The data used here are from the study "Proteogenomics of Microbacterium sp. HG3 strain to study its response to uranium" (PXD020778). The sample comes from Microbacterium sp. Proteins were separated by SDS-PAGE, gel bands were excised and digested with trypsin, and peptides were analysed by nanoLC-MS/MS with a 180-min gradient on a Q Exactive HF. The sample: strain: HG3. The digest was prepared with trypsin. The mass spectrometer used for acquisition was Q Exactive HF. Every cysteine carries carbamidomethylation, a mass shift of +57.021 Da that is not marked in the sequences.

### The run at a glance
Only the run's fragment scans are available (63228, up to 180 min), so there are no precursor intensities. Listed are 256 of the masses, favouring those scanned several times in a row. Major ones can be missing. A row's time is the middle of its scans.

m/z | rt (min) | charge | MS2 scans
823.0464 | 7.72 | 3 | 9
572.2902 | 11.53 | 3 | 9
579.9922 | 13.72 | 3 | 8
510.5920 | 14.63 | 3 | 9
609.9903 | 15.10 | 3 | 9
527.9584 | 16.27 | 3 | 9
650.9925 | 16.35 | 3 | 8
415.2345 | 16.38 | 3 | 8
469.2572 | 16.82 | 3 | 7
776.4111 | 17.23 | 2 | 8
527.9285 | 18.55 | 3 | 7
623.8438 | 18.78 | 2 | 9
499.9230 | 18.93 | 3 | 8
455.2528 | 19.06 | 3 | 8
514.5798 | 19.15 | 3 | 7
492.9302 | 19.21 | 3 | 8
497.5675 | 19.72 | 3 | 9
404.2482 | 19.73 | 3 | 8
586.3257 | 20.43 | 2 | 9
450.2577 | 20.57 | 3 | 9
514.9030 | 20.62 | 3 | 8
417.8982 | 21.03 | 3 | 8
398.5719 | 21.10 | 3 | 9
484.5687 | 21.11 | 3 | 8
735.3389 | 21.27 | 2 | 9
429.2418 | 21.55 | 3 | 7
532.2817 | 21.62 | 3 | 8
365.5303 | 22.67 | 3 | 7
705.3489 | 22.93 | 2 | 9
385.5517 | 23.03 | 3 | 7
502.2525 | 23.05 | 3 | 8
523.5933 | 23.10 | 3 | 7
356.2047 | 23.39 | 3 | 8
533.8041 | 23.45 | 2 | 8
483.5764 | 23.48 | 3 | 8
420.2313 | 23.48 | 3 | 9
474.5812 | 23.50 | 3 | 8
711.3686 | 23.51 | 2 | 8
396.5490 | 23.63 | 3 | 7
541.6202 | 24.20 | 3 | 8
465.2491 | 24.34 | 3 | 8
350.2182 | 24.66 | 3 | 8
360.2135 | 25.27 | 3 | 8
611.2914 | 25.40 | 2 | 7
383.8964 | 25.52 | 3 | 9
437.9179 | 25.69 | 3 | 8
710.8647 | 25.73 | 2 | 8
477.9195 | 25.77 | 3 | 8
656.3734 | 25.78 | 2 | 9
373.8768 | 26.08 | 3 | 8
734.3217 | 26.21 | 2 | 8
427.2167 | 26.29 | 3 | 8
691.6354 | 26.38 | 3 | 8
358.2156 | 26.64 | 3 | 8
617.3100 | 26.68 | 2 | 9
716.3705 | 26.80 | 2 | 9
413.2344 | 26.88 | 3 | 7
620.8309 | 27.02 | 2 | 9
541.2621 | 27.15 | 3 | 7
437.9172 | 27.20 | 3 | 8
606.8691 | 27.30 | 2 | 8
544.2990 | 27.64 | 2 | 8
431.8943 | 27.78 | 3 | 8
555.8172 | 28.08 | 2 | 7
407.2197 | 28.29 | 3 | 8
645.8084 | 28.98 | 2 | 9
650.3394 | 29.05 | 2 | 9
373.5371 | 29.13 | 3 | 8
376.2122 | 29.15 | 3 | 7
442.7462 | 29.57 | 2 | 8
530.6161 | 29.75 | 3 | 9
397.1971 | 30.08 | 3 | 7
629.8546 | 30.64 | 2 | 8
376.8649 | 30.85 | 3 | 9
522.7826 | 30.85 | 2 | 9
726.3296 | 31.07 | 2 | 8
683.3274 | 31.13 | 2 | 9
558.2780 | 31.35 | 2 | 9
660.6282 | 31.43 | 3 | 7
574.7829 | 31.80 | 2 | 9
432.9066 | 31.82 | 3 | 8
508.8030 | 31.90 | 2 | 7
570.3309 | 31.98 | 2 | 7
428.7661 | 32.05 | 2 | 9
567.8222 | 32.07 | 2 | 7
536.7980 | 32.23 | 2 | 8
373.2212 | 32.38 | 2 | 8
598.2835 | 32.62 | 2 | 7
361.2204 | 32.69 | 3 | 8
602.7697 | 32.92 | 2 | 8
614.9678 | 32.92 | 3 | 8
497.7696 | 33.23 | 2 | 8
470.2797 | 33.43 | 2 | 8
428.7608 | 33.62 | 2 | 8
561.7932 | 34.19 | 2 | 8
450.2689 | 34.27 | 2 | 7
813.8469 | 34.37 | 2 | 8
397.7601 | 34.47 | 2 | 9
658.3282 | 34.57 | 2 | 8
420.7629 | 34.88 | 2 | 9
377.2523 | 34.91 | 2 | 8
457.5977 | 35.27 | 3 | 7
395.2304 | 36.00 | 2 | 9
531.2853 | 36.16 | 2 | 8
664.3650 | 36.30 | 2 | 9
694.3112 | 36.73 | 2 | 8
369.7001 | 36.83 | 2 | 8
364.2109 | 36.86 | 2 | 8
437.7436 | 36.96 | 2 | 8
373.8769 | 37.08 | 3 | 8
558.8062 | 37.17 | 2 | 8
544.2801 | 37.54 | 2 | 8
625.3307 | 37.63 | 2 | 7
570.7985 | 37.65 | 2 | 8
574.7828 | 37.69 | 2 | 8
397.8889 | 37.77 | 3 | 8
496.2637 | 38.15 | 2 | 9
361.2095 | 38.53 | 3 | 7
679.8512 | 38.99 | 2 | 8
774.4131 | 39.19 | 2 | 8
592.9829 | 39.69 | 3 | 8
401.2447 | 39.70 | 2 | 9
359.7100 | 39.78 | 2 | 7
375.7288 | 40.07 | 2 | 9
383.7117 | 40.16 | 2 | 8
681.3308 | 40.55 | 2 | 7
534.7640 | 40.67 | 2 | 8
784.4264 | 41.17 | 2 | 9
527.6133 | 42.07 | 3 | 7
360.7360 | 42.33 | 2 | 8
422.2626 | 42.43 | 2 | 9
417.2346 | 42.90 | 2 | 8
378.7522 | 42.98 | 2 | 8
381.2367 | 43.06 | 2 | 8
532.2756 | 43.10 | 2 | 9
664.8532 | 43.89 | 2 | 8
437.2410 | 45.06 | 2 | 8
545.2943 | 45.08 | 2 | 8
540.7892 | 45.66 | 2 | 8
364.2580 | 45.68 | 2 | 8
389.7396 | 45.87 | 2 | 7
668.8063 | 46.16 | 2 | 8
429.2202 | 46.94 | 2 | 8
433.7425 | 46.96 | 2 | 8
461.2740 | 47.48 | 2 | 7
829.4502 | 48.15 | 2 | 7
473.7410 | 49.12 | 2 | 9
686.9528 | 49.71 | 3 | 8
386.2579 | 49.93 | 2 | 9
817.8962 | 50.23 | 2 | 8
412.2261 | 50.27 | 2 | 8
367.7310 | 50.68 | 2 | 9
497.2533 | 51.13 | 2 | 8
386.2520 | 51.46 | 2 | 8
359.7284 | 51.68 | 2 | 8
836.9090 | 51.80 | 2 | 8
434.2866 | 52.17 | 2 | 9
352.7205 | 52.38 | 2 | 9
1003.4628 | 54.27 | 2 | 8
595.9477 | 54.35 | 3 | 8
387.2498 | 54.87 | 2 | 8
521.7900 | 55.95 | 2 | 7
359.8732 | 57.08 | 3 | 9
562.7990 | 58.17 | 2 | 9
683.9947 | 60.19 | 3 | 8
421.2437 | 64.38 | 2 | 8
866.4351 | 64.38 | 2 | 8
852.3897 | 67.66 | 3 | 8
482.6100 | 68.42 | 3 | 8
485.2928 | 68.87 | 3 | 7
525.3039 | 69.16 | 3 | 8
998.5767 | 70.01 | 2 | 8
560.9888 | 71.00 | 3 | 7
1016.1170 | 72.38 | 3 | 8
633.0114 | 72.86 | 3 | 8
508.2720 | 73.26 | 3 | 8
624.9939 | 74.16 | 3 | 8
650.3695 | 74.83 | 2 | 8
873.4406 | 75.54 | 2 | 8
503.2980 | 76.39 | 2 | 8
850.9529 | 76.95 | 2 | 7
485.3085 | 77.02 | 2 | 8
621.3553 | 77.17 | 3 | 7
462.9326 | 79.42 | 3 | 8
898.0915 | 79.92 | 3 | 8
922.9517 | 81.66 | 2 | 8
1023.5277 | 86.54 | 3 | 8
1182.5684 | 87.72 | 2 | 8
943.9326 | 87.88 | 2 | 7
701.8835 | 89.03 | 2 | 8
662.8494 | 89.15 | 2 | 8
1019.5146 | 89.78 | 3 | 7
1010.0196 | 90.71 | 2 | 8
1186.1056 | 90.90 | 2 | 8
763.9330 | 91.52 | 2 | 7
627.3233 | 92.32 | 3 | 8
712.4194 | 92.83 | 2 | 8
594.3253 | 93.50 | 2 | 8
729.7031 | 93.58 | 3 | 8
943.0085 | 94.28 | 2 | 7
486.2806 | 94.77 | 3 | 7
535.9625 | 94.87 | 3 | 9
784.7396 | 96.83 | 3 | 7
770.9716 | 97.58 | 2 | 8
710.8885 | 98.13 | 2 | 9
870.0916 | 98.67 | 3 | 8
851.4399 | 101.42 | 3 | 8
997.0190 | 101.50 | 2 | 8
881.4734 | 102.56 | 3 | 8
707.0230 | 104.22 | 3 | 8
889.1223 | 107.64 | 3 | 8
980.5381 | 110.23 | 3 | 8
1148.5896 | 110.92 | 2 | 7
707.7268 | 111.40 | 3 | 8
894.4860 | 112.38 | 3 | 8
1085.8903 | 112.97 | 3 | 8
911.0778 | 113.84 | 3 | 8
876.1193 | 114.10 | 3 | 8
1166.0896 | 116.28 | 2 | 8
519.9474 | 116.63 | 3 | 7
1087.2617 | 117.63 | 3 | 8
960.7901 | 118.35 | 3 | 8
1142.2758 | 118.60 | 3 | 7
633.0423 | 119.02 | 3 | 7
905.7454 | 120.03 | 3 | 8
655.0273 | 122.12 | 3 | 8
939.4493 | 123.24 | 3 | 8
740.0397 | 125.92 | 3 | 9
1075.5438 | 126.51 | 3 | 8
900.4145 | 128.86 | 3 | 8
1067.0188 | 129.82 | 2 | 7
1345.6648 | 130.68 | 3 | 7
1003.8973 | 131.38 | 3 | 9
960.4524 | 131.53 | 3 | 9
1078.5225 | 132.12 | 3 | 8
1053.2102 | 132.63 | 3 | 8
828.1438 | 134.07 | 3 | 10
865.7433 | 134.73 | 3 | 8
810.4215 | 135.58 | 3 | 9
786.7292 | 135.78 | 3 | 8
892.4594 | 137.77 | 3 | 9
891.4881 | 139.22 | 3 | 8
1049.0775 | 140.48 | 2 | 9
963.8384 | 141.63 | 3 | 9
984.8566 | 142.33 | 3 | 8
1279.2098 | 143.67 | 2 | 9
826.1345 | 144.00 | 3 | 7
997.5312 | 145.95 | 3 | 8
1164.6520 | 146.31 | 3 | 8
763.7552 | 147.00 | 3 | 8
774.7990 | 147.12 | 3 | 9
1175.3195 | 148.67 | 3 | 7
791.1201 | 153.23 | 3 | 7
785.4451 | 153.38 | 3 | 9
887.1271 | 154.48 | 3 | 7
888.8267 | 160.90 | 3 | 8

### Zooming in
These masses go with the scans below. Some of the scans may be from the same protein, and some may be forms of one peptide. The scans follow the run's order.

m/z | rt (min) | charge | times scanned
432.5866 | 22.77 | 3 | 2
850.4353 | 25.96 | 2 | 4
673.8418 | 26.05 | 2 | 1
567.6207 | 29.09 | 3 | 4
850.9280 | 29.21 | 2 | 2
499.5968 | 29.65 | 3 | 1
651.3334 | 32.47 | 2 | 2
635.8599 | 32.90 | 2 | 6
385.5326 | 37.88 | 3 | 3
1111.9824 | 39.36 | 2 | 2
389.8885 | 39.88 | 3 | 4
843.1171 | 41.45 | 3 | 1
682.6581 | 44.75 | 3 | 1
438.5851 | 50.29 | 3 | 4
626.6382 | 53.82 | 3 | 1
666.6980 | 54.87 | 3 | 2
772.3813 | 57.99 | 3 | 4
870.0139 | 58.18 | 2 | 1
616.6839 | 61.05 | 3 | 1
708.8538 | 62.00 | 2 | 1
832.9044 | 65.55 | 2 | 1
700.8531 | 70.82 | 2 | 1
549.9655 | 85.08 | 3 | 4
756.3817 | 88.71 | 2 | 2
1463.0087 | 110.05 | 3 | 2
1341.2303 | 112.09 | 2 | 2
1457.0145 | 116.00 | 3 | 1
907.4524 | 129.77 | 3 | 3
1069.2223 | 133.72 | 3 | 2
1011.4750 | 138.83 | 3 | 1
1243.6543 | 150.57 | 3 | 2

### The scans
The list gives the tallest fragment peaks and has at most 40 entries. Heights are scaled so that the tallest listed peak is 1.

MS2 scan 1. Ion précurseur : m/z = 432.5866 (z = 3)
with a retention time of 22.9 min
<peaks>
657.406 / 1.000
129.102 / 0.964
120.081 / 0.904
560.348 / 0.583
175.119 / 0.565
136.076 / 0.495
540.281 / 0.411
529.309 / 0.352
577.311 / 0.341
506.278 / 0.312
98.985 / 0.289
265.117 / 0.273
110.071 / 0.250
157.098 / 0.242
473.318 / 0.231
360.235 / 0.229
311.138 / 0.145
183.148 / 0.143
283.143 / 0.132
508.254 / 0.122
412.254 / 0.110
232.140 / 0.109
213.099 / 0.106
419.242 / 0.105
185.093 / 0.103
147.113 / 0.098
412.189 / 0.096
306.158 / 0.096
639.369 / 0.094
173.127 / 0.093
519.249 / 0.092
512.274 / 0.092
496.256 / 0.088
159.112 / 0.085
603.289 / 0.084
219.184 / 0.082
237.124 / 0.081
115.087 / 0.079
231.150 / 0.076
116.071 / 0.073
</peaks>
Peak assignments: 147.11 [y1], 360.24 [y3], 473.32 [y4], 560.35 [y5], 657.41 [y6], 540.28 [b4], 129.10 [y1-H2O], 157.10 [internal PS-CO], 185.09 [internal PS], 237.12 [internal TY-CO], 265.12 [internal TY], 283.14 [internal YF-CO], 311.14 [internal YF], 412.19 [internal TYF], 120.08 [immonium F], 136.08 [immonium Y]
Hits: {"KTYFVPSLGRK": "very strong"}
Source protein: 50S ribosomal protein L28 (rpmB, A0ACD4B566, Microbacterium maritypicum)

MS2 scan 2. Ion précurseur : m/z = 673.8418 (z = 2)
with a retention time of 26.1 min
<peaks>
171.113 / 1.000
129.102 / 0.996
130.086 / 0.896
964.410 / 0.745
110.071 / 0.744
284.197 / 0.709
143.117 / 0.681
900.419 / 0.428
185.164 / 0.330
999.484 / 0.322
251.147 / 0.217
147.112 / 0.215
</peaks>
Peak assignments: 964.41 [y8], 171.11 [b2], 284.20 [b3], 900.42 [y8-CH4SO], 999.48 [y9-CH4SO], 143.12 [a2]
Hits: {"AVIVGM(ox)QVDQDR": "strong"}
Source protein: Universal stress protein (F6W70_11805, A0AAD3X110, Microbacterium maritypicum)

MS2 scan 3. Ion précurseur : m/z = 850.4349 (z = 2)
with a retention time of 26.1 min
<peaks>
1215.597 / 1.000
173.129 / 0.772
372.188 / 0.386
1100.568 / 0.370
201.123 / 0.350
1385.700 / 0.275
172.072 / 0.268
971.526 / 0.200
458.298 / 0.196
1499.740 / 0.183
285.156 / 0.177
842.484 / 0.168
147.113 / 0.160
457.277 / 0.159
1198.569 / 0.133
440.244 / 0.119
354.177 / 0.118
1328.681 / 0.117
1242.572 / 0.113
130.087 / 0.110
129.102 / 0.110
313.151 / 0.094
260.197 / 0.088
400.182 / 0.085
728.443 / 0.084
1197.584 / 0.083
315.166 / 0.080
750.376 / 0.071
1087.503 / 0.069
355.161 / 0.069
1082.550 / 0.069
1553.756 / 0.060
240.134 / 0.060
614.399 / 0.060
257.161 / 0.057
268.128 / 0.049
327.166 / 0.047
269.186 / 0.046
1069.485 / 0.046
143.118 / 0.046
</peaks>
Peak assignments: 147.11 [y1], 260.20 [y2], 458.30 [y4], 614.40 [y5], 728.44 [y6], 842.48 [y7], 971.53 [y8], 1100.57 [y9], 1215.60 [y10], 1328.68 [y11], 1385.70 [y12], 1499.74 [y13], 750.38 [y13^2+], 201.12 [b2], 315.17 [b3], 372.19 [b4], 1242.57 [b11], 1553.76 [b14], 129.10 [y1-H2O], 130.09 [y1-NH3], 1082.55 [y9-H2O], 1197.58 [y10-H2O], 1198.57 [y10-NH3], 354.18 [b4-H2O], 355.16 [b4-NH3], 173.13 [a2], 172.07 [internal NG], 285.16 [internal LNG], 400.18 [internal NGID]
Hits: {"SLNGIDEENNRPTLK": "very strong"}
Source protein: 30S ribosomal protein S9 (rpsI, A0ACD4B938, Microbacterium maritypicum)

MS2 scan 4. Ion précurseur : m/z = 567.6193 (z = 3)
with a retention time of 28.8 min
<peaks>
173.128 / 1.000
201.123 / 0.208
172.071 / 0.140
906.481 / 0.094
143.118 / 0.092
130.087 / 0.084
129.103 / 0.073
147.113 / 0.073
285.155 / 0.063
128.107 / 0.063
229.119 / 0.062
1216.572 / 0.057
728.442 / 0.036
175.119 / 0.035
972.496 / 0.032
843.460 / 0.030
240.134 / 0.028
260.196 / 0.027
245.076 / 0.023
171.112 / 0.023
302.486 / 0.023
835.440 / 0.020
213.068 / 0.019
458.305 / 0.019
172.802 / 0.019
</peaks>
Compared with scan 3, the neutral mass is about 0.98 Da heavier. Recurring here: scan 3's b2, y1, y2, y4 and y6. Moved by the same mass: that scan's y7 to 843.46, y8 to 972.50, y10 to 1216.57.
Peak assignments: 147.11 [y1], 260.20 [y2], 458.31 [y4], 728.44 [y6], 843.46 [y7], 972.50 [y8], 1216.57 [y10], 201.12 [b2], 129.10 [y1-H2O], 130.09 [y1-NH3], 173.13 [a2], 143.12 [internal GI-CO], 171.11 [internal GI], 172.07 [internal NG], 229.12 [internal ID], 245.08 [internal DE], 285.16 [internal LNG]
Hits: {"SLNGIDEEN(deam)NRPTLK": "strong", "SLNGIDEENN(deam)RPTLK": "very weak"}
The peaks do not settle the modification site.
Source protein: 30S ribosomal protein S9 (rpsI, A0ACD4B938, Microbacterium maritypicum)

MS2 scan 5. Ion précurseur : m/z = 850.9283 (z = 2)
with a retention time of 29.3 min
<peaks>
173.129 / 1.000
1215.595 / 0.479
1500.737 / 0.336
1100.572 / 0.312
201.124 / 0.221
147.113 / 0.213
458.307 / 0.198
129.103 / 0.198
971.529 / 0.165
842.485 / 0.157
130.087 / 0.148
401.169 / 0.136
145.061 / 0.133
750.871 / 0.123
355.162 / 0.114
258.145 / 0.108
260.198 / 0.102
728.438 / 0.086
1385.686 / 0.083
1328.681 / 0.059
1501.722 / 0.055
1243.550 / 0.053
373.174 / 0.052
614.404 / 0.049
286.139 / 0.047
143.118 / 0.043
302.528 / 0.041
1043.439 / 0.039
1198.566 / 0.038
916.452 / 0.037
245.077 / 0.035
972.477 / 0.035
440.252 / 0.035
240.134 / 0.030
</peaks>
Same neutral mass as scan 4, in a different charge state. A modification may sit on another residue here, which would move the fragments between the two sites. The peaks in common include that scan's b2, y1, y2 and y6.
Peak assignments: 147.11 [y1], 260.20 [y2], 614.40 [y5], 728.44 [y6], 842.49 [y7], 971.53 [y8], 1100.57 [y9], 1215.60 [y10], 1328.68 [y11], 1500.74 [y13], 750.87 [y13^2+], 201.12 [b2], 373.17 [b4], 1243.55 [b11], 129.10 [y1-H2O], 130.09 [y1-NH3], 1198.57 [y10-NH3], 355.16 [b4-H2O], 173.13 [a2], 245.08 [internal DE], 286.14 [internal LN(deam)G], 401.17 [internal N(deam)GID]
Hits: {"SLN(deam)GIDEENNRPTLK": "very strong"}
Source protein: 30S ribosomal protein S9 (rpsI, A0ACD4B938, Microbacterium maritypicum)

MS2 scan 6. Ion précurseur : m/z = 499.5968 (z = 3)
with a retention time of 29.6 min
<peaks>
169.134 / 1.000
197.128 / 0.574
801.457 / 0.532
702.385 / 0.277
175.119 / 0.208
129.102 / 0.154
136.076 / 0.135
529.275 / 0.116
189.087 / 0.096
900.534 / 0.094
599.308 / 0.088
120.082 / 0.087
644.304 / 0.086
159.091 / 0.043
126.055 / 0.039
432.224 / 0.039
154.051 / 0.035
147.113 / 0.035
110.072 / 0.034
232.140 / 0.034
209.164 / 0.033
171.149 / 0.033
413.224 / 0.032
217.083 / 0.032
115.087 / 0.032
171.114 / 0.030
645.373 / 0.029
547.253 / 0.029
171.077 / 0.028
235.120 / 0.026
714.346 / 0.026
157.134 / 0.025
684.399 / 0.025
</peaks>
Peak assignments: 175.12 [y1], 232.14 [y2], 432.22 [y4], 529.28 [y5], 714.35 [y7], 413.22 [b5], 599.31 [b6], 159.09 [immonium W]
Hits: {"RAGGAWLAANPAEGR": "strong"}

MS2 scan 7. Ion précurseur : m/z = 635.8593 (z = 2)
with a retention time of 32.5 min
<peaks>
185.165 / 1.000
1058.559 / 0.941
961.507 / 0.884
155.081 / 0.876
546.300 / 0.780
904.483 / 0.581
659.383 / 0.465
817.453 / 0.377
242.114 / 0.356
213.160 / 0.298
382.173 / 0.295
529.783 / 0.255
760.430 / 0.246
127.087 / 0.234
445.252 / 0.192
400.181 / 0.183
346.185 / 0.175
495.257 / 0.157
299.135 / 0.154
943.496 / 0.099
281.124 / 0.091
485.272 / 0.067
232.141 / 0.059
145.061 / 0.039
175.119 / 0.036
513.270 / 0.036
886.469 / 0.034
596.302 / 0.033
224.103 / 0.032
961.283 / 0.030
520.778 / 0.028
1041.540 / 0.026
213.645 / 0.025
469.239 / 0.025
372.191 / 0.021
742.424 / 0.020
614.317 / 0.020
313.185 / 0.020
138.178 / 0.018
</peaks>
Peak assignments: 175.12 [y1], 232.14 [y2], 346.19 [y3], 445.25 [y4], 546.30 [y5], 659.38 [y6], 760.43 [y7], 817.45 [y8], 904.48 [y9], 961.51 [y10], 1058.56 [y11], 529.78 [y11^2+], 213.16 [b2], 742.42 [y7-H2O], 886.47 [y9-H2O], 943.50 [y10-H2O], 1041.54 [y11-NH3], 520.78 [y11-H2O^2+], 185.17 [a2], 127.09 [internal PG-CO], 145.06 [internal GS], 155.08 [internal PG], 224.10 [internal PGS-H2O], 242.11 [internal PGS], 299.14 [internal PGSG], 400.18 [internal PGSGT], 513.27 [internal PGSGTI]
Hits: {"IVPGSGTITVNGR": "moderate", "LVPGSGTITVNGR": "very weak"}
The I/L forms fit the peaks equally well.
Source protein: 30S ribosomal protein S9 (rpsI, A0ACD4B938, Microbacterium maritypicum)

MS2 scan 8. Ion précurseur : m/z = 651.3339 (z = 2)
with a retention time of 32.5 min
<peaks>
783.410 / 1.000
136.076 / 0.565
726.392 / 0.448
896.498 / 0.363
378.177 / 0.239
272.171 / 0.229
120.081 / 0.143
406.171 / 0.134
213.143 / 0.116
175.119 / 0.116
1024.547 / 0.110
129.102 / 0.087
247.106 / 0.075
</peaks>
Peak assignments: 175.12 [y1], 272.17 [y2], 726.39 [y7], 783.41 [y8], 896.50 [y9], 1024.55 [y11], 406.17 [b5], 378.18 [a5], 136.08 [immonium Y]
Hits: {"GGYGAIGPGNSVPR": "strong"}
Source protein: FAD-binding dehydrogenase (NMQ05_09385, A0ACD4B1E7, Microbacterium maritypicum)

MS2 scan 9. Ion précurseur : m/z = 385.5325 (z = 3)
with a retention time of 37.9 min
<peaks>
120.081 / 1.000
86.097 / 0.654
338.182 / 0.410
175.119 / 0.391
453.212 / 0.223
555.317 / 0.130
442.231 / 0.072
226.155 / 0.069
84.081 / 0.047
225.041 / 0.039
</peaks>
Peak assignments: 175.12 [y1], 338.18 [y2], 453.21 [y3], 226.16 [b2], 442.23 [b4], 555.32 [b5], 84.08 [immonium K-NH3], 86.10 [immonium L/I], 120.08 [immonium F]
Hits: {"KPESIFDYR": "very strong"}
Source protein: a variant or close relative of Thymidylate synthase (NMQ05_10325, A0ACD4B214, Microbacterium maritypicum)

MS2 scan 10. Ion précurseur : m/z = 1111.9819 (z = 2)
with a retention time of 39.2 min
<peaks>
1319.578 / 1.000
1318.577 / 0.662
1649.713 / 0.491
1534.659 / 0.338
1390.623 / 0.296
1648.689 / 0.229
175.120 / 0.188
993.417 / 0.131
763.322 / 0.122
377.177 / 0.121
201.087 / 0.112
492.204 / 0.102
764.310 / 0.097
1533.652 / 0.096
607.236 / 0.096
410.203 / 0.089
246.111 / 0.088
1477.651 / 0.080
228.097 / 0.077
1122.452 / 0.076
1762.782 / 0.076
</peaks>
Peak assignments: 175.12 [y1], 377.18 [y3], 492.20 [y4], 607.24 [y5], 763.32 [y7], 993.42 [y9], 1122.45 [y10], 1318.58 [y12], 1533.65 [y15], 1648.69 [y16], 246.11 [b3], 228.10 [b3-H2O], 201.09 [internal AE], 1319.58 [y12 iso1]
Hits: {"SSAESIDGSAPVETEGVDDSDR": "very strong"}

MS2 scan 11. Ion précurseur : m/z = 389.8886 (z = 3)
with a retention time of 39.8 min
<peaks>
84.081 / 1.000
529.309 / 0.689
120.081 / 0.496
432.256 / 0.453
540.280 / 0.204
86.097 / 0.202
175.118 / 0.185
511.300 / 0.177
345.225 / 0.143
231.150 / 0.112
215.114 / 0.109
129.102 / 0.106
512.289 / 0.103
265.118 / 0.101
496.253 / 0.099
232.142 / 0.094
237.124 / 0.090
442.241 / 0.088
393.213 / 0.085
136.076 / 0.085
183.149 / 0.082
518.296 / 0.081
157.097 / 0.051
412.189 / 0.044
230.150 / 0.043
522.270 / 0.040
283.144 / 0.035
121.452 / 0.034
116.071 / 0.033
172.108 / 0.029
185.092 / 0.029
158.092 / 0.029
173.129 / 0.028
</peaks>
Compared with scan 1, this peptide measures about 128.09 Da lighter. Recurring here: scan 1's b4. Moved by the same mass: that scan's y3 to 232.14 (y2 here), y4 to 345.23 (y3 here), y5 to 432.26 (y4 here), y6 to 529.31 (y5 here).
Peak assignments: 175.12 [y1], 232.14 [y2], 345.23 [y3], 432.26 [y4], 529.31 [y5], 230.15 [b2], 393.21 [b3], 540.28 [b4], 158.09 [y1-NH3], 215.11 [y2-NH3], 511.30 [y5-H2O], 512.29 [y5-NH3], 522.27 [b4-H2O], 157.10 [internal PS-CO], 185.09 [internal PS], 237.12 [internal TY-CO], 265.12 [internal TY], 412.19 [internal TYF], 84.08 [immonium K-NH3], 86.10 [immonium L/I], 120.08 [immonium F], 136.08 [immonium Y]
Hits: {"KTYFVPSLGR": "very strong"}
Source protein: 50S ribosomal protein L28 (rpmB, A0ACD4B566, Microbacterium maritypicum)

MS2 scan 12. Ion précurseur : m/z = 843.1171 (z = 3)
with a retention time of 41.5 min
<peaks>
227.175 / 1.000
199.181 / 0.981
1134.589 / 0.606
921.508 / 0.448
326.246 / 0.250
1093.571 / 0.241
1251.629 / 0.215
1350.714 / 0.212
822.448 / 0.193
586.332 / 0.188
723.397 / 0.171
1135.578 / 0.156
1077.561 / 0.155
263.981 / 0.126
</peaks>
Peak assignments: 586.33 [y6], 723.40 [y7], 822.45 [y8], 921.51 [y9], 1093.57 [y11], 1251.63 [y13], 1350.71 [y14], 227.18 [b2], 326.25 [b3], 199.18 [a2]
Hits: {"LLVVSDGREHAVSAGDVVHVRPAGS": "strong"}

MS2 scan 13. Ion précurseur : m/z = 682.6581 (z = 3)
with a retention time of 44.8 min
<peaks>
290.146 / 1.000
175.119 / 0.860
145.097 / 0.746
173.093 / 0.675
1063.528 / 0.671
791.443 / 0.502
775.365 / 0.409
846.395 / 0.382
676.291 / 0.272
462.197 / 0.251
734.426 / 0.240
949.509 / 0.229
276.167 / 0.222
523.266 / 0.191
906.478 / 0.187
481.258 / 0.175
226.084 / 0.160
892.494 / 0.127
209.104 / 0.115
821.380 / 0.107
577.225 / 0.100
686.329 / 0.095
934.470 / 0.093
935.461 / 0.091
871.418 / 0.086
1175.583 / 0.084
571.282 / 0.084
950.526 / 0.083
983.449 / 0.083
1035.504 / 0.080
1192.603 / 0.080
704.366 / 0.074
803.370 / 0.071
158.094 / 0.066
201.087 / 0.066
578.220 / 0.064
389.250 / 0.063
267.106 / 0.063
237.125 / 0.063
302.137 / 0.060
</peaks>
Peak assignments: 175.12 [y1], 290.15 [y2], 462.20 [y4], 577.23 [y5], 676.29 [y6], 775.37 [y7], 846.40 [y8], 983.45 [y9], 571.28 [b5], 821.38 [b7], 934.47 [b8], 158.09 [y1-NH3], 803.37 [b7-H2O], 209.10 [internal HA]
Hits: {"REGVEYSIEHAVVDGDDR": "very strong"}

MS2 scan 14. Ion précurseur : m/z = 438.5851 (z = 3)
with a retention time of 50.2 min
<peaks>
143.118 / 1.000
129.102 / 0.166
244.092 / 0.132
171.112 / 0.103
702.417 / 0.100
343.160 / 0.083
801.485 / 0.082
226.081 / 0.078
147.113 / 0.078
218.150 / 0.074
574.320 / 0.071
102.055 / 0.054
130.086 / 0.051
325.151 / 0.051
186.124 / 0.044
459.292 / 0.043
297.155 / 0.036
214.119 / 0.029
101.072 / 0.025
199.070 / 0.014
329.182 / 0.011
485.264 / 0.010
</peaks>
Peak assignments: 147.11 [y1], 218.15 [y2], 459.29 [y4], 574.32 [y5], 702.42 [y6], 801.49 [y7], 171.11 [b2], 129.10 [y1-H2O], 130.09 [y1-NH3], 329.18 [y3-NH3], 143.12 [a2], 186.12 [internal NV-CO], 214.12 [internal NV], 226.08 [internal EN-H2O], 244.09 [internal EN], 325.15 [internal ENV-H2O], 343.16 [internal ENV], 101.07 [immonium Q], 102.06 [immonium E]
Hits: {"GIENVVKDLQAK": "very strong"}
Source protein: 50S ribosomal protein L28 (rpmB, A0ACD4B566, Microbacterium maritypicum)

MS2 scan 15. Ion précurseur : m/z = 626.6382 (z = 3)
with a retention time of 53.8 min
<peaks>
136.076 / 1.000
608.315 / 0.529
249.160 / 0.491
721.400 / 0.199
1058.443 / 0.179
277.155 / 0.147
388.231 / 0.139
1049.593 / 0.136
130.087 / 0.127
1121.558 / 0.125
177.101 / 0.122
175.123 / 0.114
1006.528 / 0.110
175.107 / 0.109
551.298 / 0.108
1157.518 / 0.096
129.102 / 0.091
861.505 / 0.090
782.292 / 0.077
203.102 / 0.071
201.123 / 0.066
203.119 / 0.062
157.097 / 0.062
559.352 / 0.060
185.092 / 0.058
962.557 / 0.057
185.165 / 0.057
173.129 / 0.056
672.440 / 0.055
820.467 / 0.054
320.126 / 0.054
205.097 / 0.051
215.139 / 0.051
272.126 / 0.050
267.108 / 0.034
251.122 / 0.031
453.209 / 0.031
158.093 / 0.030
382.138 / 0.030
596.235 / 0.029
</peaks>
Peak assignments: 388.23 [y4], 551.30 [y5], 608.32 [y6], 721.40 [y7], 820.47 [y8], 1006.53 [y10], 1121.56 [y11], 277.16 [b2], 1058.44 [b9], 1157.52 [b10], 158.09 [y1-NH3], 249.16 [a2], 129.10 [internal GV-CO], 157.10 [internal GV], 267.11 [internal EH], 382.14 [internal DEH], 136.08 [immonium Y]
Hits: {"YLVDEHDGEVIGYGGVR": "very strong"}

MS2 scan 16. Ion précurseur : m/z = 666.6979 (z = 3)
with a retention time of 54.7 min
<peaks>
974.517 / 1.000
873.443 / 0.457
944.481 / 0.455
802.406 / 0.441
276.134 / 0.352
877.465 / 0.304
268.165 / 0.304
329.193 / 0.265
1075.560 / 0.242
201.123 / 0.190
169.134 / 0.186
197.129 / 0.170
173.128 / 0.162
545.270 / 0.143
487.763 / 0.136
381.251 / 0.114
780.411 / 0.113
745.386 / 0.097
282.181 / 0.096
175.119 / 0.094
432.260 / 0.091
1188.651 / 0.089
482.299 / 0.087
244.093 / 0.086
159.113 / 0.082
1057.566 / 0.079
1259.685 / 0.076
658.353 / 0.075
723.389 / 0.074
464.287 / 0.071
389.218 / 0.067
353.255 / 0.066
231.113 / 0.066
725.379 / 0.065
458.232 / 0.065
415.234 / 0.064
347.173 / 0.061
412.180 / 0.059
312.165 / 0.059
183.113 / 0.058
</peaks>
Peak assignments: 175.12 [y1], 723.39 [y7], 780.41 [y8], 877.47 [y9], 974.52 [y10], 487.76 [y10^2+], 1075.56 [y11], 1188.65 [y12], 1259.69 [y13], 201.12 [b2], 183.11 [b2-H2O], 282.18 [b3-H2O], 173.13 [a2], 169.13 [internal PV-CO], 197.13 [internal PV], 244.09 [internal GGE], 268.17 [internal PVA], 381.25 [internal PVAL], 482.30 [internal PVALT]
Hits: {"LSVGGEPVALTPPGPSHGGLR": "moderate", "LSIGGDPVALTPPGPSHGGLR": "very weak"}
Another sequence also explains some of the peaks.
Probable second peptide in the scan: GAFLAAGSLSEPGR, charge 2, m/z 666.85; its peaks: 276.13 [b3], 329.19 [y3], 389.22 [b4], 545.27 [y5], 658.35 [y6], 745.39 [y7], 802.41 [y8], 873.44 [y9], 944.48 [y10], 1057.57 [y11]

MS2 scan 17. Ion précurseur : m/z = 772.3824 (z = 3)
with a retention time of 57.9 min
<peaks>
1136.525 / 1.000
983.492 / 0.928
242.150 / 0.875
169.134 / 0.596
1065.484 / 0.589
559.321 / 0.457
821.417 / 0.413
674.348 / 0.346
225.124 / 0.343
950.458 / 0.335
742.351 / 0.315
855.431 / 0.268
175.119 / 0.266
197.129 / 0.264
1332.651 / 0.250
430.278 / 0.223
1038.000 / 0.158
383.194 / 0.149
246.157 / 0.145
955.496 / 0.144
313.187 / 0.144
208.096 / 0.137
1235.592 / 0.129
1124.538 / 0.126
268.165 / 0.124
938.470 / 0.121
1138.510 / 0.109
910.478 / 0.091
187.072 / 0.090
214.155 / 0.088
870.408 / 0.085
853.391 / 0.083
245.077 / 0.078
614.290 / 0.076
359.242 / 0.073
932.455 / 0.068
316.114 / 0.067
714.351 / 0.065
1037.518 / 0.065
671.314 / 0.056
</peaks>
Peak assignments: 175.12 [y1], 246.16 [y2], 359.24 [y3], 430.28 [y4], 559.32 [y5], 674.35 [y6], 821.42 [y7], 950.46 [y8], 1065.48 [y9], 1136.53 [y10], 1235.59 [y11], 1332.65 [y12], 242.15 [b2], 313.19 [b3], 855.43 [b8], 983.49 [b9], 932.46 [y8-H2O], 225.12 [b2-NH3], 214.16 [a2], 955.50 [a9], 169.13 [internal PV-CO], 187.07 [internal GE], 197.13 [internal PV], 245.08 [internal DE], 268.17 [internal PVA], 316.11 [internal ADE], 383.19 [internal PVAD]
Hits: {"LQAAERGEQPVADEFDEALAR": "very strong"}

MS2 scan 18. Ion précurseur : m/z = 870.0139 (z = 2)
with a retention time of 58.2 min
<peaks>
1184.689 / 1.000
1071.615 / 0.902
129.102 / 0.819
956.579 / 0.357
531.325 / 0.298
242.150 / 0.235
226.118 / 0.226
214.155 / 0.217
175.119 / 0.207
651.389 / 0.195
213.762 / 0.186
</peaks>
Peak assignments: 175.12 [y1], 531.33 [y5], 956.58 [y9], 1071.62 [y10], 1184.69 [y11], 242.15 [b2], 651.39 [b6-NH3], 214.16 [a2]
Hits: {"QLANKLDAQLIVVGTR": "strong"}
Source protein: Universal stress protein (F6W70_11805, A0AAD3X110, Microbacterium maritypicum)

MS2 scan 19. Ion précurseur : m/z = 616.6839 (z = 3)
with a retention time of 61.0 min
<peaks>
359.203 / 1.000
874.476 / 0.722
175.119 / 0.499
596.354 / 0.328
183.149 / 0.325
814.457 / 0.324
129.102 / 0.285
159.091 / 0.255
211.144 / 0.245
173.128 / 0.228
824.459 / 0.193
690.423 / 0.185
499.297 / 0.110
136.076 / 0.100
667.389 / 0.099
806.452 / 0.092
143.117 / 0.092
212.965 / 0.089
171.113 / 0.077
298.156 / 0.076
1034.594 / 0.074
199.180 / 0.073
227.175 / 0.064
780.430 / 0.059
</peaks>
Peak assignments: 175.12 [y1], 499.30 [y5], 596.35 [y6], 667.39 [y7], 814.46 [y8], 227.18 [b2], 824.46 [b8], 1034.59 [b10], 806.45 [b8-H2O], 199.18 [a2]
Hits: {"LLRDAPGTPIFAPPGVAR": "strong"}

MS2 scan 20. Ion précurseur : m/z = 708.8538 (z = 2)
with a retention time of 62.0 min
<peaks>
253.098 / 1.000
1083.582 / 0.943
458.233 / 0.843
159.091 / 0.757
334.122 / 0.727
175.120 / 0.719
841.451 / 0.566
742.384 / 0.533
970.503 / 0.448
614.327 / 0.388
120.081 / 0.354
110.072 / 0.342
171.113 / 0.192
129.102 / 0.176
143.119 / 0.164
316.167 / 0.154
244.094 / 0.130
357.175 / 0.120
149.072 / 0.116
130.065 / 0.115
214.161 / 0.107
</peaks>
Peak assignments: 175.12 [y1], 458.23 [y4], 614.33 [y6], 742.38 [y7], 841.45 [y8], 970.50 [y9], 1083.58 [y10], 334.12 [b2], 357.18 [internal EVQ], 159.09 [immonium W]
Hits: {"WM(ox)IEVQGVPADR": "very strong"}

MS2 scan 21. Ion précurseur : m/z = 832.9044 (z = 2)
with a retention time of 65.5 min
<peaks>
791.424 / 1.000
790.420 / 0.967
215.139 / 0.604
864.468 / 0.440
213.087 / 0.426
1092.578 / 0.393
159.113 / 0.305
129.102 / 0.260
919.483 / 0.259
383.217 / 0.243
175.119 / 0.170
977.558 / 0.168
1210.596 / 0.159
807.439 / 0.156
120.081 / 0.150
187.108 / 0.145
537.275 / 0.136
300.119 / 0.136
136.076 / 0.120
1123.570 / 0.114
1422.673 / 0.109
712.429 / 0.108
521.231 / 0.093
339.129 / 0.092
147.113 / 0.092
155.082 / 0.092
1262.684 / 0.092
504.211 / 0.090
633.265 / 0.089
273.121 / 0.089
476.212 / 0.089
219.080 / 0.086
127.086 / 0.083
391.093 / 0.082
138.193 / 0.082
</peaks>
Peak assignments: no assignments
Hits: not identified

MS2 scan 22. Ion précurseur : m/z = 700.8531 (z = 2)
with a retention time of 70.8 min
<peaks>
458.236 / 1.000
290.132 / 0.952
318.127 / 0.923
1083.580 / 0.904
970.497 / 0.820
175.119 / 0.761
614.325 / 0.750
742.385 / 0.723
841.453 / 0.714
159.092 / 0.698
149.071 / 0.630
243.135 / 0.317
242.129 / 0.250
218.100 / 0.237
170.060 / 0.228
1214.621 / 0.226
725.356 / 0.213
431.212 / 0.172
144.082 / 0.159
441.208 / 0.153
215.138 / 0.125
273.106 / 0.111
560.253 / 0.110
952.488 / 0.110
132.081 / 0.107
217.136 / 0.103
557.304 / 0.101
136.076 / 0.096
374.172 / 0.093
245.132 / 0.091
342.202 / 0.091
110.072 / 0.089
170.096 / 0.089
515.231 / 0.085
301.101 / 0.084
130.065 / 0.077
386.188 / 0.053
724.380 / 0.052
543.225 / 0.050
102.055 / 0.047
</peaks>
Relative to scan 20, the neutral mass is about 16.00 Da lighter. Shared peaks include scan 20's y1, y4, y6, y7, y8, y9 and y10. Moved by the same mass: that scan's b2 to 318.13.
Peak assignments: 175.12 [y1], 458.24 [y4], 557.30 [y5], 614.33 [y6], 742.39 [y7], 841.45 [y8], 970.50 [y9], 1083.58 [y10], 1214.62 [y11], 318.13 [b2], 431.21 [b3], 560.25 [b4], 441.21 [y4-NH3], 724.38 [y7-H2O], 725.36 [y7-NH3], 952.49 [y9-H2O], 290.13 [a2], 215.14 [internal IE-CO], 217.14 [internal MI-CO], 243.14 [internal IE], 245.13 [internal MI], 342.20 [internal IEV], 374.17 [internal MIE], 102.06 [immonium E], 159.09 [immonium W]
Hits: {"WMIEVQGVPADR": "very strong"}

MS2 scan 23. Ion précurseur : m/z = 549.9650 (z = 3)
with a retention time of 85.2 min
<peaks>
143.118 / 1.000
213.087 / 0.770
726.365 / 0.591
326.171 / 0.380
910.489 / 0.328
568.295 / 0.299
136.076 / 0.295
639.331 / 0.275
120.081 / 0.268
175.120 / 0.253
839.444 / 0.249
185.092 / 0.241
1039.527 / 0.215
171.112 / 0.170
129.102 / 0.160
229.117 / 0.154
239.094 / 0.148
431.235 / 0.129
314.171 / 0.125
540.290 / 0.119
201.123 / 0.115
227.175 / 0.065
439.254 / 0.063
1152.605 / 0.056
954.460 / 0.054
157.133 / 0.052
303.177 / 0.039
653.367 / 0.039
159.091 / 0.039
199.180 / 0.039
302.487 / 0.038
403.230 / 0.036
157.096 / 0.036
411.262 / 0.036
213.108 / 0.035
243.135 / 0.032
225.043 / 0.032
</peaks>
Peak assignments: 175.12 [y1], 303.18 [y2], 431.24 [y3], 568.30 [y4], 639.33 [y5], 726.37 [y6], 839.44 [y7], 910.49 [y8], 1039.53 [y9], 1152.61 [y10], 171.11 [b2], 143.12 [a2], 185.09 [internal PD-CO], 199.18 [internal LL-CO], 201.12 [internal IS], 213.09 [internal PD], 227.18 [internal LL], 229.12 [internal DL], 243.14 [internal LE], 314.17 [internal LEA], 326.17 [internal IPD], 439.25 [internal IPDL]
Hits: {"GIPDLLEAISAHQQR": "very strong"}

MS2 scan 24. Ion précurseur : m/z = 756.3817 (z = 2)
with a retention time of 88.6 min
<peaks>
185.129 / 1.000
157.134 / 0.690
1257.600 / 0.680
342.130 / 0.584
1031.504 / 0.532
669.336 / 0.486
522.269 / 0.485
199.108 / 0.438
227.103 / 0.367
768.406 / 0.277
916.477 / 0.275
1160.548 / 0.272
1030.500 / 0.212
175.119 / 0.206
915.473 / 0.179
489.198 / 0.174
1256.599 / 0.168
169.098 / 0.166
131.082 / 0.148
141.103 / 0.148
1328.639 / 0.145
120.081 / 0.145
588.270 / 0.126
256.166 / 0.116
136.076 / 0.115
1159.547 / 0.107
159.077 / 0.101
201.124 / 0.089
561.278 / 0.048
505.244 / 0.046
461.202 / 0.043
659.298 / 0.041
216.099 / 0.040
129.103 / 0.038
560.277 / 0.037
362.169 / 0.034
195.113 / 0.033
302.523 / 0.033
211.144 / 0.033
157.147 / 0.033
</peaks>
Peak assignments: 175.12 [y1], 522.27 [y4], 669.34 [y5], 768.41 [y6], 915.47 [y7], 1030.50 [y8], 1159.55 [y9], 1256.60 [y10], 185.13 [b2], 256.17 [b3], 505.24 [y4-NH3], 157.13 [a2], 141.10 [internal AP-CO], 169.10 [internal AP], 199.11 [internal PE-CO], 227.10 [internal PE], 342.13 [internal PED], 362.17 [internal DFV], 489.20 [internal PEDF], 588.27 [internal PEDFV], 120.08 [immonium F], 136.08 [immonium Y]
Hits: {"ALAPEDFVFPSYR": "very strong"}

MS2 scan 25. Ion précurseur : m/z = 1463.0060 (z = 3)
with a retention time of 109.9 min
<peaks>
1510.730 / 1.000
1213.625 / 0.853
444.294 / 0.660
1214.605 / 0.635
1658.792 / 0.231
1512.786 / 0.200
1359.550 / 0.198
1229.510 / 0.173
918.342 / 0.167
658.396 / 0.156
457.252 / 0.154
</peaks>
Peak assignments: 444.29 [y4], 658.40 [y6], 1213.63 [y11], 1510.73 [y14], 918.34 [b8], 1359.55 [b12], 457.25 [internal PLVM(ox)]
Hits: {"MYGGQHEDPNVMYYITLYN(deam)EPLVM(ox)PAEPEDVDVDGIVR selected as M+1": "very weak", "MYGGQHEDPNVMYYITLYNEPLVM(ox)PAEPEDVDVDGIVR selected as M+2": "very weak", "MYGGQHEDPN(deam)VMYYITLYNEPLVM(ox)PAEPEDVDVDGIVR selected as M+1": "very weak"}
The extra dalton could be deamidation or an isotope peak.

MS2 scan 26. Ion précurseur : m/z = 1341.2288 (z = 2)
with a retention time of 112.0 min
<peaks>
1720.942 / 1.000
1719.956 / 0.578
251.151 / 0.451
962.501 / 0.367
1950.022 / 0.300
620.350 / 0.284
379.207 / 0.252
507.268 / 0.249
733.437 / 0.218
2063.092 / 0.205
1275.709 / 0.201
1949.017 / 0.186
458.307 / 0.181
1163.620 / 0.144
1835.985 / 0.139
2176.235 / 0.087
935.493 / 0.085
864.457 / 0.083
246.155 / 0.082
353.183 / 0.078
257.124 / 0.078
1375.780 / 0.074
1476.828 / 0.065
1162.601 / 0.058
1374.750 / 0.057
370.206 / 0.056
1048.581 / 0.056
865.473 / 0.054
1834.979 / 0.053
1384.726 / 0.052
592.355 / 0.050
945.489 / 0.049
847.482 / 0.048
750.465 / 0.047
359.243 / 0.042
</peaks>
Peak assignments: 246.16 [y2], 359.24 [y3], 458.31 [y4], 864.46 [y8], 935.49 [y9], 1048.58 [y10], 1162.60 [y11], 1275.71 [y12], 1374.75 [y13], 1719.96 [y16], 1834.98 [y17], 1949.02 [y18], 251.15 [b2], 379.21 [b3], 507.27 [b4], 620.35 [b5], 733.44 [b6], 847.48 [b7], 962.50 [b8], 945.49 [b8-NH3], 865.47 [b15-NH3^2+], 592.36 [a5], 257.12 [internal QQ], 370.21 [internal QQL], 1950.02 [y18 iso1]
Hits: {"LHQQLINDPFTVLNLAGAYDVIAR": "very strong"}
Source protein: 30S ribosomal protein S9 (rpsI, A0ACD4B938, Microbacterium maritypicum)

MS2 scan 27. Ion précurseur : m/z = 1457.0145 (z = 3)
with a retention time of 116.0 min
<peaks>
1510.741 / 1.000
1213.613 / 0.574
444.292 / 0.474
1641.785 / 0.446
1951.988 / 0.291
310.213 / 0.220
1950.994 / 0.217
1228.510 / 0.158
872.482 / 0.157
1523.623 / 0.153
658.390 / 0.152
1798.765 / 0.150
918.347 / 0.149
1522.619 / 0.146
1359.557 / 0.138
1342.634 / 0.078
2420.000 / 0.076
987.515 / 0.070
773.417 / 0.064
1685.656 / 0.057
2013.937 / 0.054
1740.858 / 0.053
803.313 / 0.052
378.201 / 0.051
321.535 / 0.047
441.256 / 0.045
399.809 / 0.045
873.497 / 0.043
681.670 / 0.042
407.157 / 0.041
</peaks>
Peak assignments: 444.29 [y4], 658.39 [y6], 773.42 [y7], 872.48 [y8], 987.52 [y9], 1213.61 [y11], 1342.63 [y12], 1510.74 [y14], 1641.79 [y15], 1740.86 [y16], 1950.99 [y18], 803.31 [b7], 918.35 [b8], 1228.51 [b11], 1359.56 [b12], 1522.62 [b13], 1685.66 [b14], 1798.77 [b15], 378.20 [y7-H2O^2+], 310.21 [internal PLV], 407.16 [internal YNE], 441.26 [internal PLVM], 1523.62 [b13 iso1], 1951.99 [y18 iso1]
Hits: {"MYGGQHEDPNVMYYITLYNEPLVMPAEPEDVDVDGIVR": "strong"}

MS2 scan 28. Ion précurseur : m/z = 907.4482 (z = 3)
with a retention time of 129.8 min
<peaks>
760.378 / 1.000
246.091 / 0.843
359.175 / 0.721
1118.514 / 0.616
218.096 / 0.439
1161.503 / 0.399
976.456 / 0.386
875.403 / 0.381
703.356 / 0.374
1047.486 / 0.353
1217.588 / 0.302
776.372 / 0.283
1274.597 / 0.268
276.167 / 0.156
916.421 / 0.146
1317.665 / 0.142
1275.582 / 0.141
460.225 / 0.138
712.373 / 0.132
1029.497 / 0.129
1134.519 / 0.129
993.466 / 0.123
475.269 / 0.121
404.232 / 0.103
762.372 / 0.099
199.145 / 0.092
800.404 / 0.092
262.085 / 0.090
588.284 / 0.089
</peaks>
Peak assignments: no assignments
Hits: not identified

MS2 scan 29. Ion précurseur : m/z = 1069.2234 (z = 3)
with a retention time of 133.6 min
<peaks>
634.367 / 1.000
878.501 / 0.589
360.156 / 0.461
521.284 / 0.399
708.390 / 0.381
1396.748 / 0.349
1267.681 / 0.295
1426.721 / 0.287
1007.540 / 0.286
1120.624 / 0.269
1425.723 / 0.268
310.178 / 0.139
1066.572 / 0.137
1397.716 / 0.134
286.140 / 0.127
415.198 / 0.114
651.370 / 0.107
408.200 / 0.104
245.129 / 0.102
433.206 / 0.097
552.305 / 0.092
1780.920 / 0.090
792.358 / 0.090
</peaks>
Peak assignments: 310.18 [y2], 552.31 [y4], 651.37 [y5], 708.39 [y6], 1007.54 [y9], 1120.62 [y10], 1267.68 [y11], 1396.75 [y12], 1780.92 [y16], 408.20 [b5], 521.28 [b6], 634.37 [b7], 878.50 [b9], 1066.57 [b11], 1425.72 [b14], 1397.72 [a14], 245.13 [internal PF], 286.14 [internal STP], 360.16 [internal PFD], 433.21 [internal PFST], 1426.72 [b14 iso1]
Hits: {"AAAHGLIPFSTPFDPTSVEFLEGLGVELYK": "strong"}

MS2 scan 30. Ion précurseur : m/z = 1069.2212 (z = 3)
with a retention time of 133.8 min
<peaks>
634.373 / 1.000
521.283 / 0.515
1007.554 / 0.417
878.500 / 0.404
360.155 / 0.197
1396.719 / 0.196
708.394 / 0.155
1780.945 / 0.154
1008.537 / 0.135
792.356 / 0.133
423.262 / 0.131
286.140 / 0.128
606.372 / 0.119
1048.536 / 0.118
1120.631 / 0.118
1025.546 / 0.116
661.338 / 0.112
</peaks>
The same precursor as scan 29 and at about the same time. Recurring here: that scan's b6, b7, b9, y6, y9, y10, y12 and y16.
Peak assignments: 423.26 [y3], 708.39 [y6], 1007.55 [y9], 1120.63 [y10], 1396.72 [y12], 1780.95 [y16], 521.28 [b6], 634.37 [b7], 878.50 [b9], 606.37 [a7], 286.14 [internal STP], 360.16 [internal PFD]
Hits: {"AAAHGLIPFSTPFDPTSVEFLEGLGVELYK": "strong"}

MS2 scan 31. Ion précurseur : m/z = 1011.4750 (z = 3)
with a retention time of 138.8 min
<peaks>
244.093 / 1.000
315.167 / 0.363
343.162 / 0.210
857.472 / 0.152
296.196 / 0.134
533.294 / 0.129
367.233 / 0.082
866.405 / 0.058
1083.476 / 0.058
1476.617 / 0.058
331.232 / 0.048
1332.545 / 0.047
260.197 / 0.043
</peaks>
Peak assignments: 260.20 [y2], 331.23 [y3], 533.29 [y5], 866.41 [y7], 1476.62 [y13], 244.09 [b3], 343.16 [b4], 315.17 [a4], 296.20 [internal VPV], 367.23 [internal PVVA]
Hits: {"DAGVPVVAFTELLEDGSSYSEWM(ox)SDAIK": "strong"}

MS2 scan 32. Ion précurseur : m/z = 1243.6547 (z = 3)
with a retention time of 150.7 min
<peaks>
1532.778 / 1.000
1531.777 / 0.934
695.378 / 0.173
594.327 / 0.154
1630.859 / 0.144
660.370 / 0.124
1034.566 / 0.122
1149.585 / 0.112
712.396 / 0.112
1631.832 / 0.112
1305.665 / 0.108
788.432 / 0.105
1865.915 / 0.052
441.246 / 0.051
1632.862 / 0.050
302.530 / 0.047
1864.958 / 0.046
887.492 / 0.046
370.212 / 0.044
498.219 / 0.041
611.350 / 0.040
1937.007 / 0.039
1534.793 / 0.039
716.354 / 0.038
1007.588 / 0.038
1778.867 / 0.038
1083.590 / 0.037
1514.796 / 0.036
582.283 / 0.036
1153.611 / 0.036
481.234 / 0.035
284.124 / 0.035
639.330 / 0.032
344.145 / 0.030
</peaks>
Peak assignments: 660.37 [y6], 788.43 [y7], 887.49 [y8], 1034.57 [y9], 1149.59 [y10], 1305.67 [y12], 1531.78 [y14], 1630.86 [y15], 1864.96 [y17], 370.21 [b4], 441.25 [b5], 611.35 [b7], 712.40 [b8], 1007.59 [b11], 481.23 [b6-NH3], 594.33 [b7-NH3], 695.38 [b8-NH3], 284.12 [internal PEG], 344.15 [internal LDD], 498.22 [internal PEGVD], 1532.78 [y14 iso1]
Hits: {"ALANAGLTPVVLDDLSSGVASFVPEGVDFVQGSILDR": "strong"}

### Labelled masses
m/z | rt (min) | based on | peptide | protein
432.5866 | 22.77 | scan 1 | KTYFVPSLGRK | rpmB
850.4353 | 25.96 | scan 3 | SLNGIDEENNRPTLK | rpsI
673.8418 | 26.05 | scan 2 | AVIVGM(ox)QVDQDR | Universal stress protein (A0AAD3X110)
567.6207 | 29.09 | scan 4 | SLNGIDEEN(deam)NRPTLK (site uncertain) | rpsI
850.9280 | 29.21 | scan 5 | SLN(deam)GIDEENNRPTLK | rpsI
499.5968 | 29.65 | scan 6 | RAGGAWLAANPAEGR | -
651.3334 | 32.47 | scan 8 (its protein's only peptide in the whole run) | GGYGAIGPGNSVPR | FAD-binding dehydrogenase (A0ACD4B1E7) (rests on one peptide)
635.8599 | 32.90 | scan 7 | IVPGSGTITVNGR (I or L uncertain) | rpsI
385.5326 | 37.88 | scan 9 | KPESIFDYR | a variant or close relative of Thymidylate synthase (A0ACD4B214)
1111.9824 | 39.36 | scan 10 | SSAESIDGSAPVETEGVDDSDR | -
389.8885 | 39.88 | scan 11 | KTYFVPSLGR | rpmB
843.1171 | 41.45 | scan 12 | LLVVSDGREHAVSAGDVVHVRPAGS | -
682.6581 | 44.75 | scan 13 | REGVEYSIEHAVVDGDDR | -
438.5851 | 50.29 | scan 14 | GIENVVKDLQAK | rpmB
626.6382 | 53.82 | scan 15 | YLVDEHDGEVIGYGGVR | -
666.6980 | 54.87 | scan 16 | LSVGGEPVALTPPGPSHGGLR (uncertain) | -
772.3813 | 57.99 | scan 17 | LQAAERGEQPVADEFDEALAR | -
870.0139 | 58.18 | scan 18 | QLANKLDAQLIVVGTR | Universal stress protein (A0AAD3X110)
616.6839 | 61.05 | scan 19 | LLRDAPGTPIFAPPGVAR | -
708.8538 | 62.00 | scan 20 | WM(ox)IEVQGVPADR | -
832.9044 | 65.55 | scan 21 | unassigned | -
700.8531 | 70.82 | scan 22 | WMIEVQGVPADR | -
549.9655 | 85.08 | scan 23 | GIPDLLEAISAHQQR | -
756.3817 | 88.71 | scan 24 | ALAPEDFVFPSYR | -
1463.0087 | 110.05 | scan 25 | MYGGQHEDPNVMYYITLYN(deam)EPLVM(ox)PAEPEDVDVDGIVR selected as M+1 (only a guess) | -
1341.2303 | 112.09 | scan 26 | LHQQLINDPFTVLNLAGAYDVIAR | rpsI
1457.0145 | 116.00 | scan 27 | MYGGQHEDPNVMYYITLYNEPLVMPAEPEDVDVDGIVR | -
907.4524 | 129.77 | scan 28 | unassigned | -
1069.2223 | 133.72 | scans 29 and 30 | AAAHGLIPFSTPFDPTSVEFLEGLGVELYK | -
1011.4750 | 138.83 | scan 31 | DAGVPVVAFTELLEDGSSYSEWM(ox)SDAIK | -
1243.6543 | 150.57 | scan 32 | ALANAGLTPVVLDDLSSGVASFVPEGVDFVQGSILDR | -

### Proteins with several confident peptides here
- Scans 1, 11 and 14: 3 peptides of 50S ribosomal protein L28 (rpmB, A0ACD4B566, Microbacterium maritypicum). These scans cover residues 36-46 and 63-74 of its 78 residues.
- Scans 2 and 18: 2 peptides of Universal stress protein (F6W70_11805, A0AAD3X110, Microbacterium maritypicum). These scans cover residues 21-32 and 118-133 of its 181 residues.
- Scans 3, 4, 5, 7 and 26: 3 peptides of 30S ribosomal protein S9 (rpsI, A0ACD4B938, Microbacterium maritypicum). These scans cover residues 51-63, 73-96 and 116-130 of its 161 residues.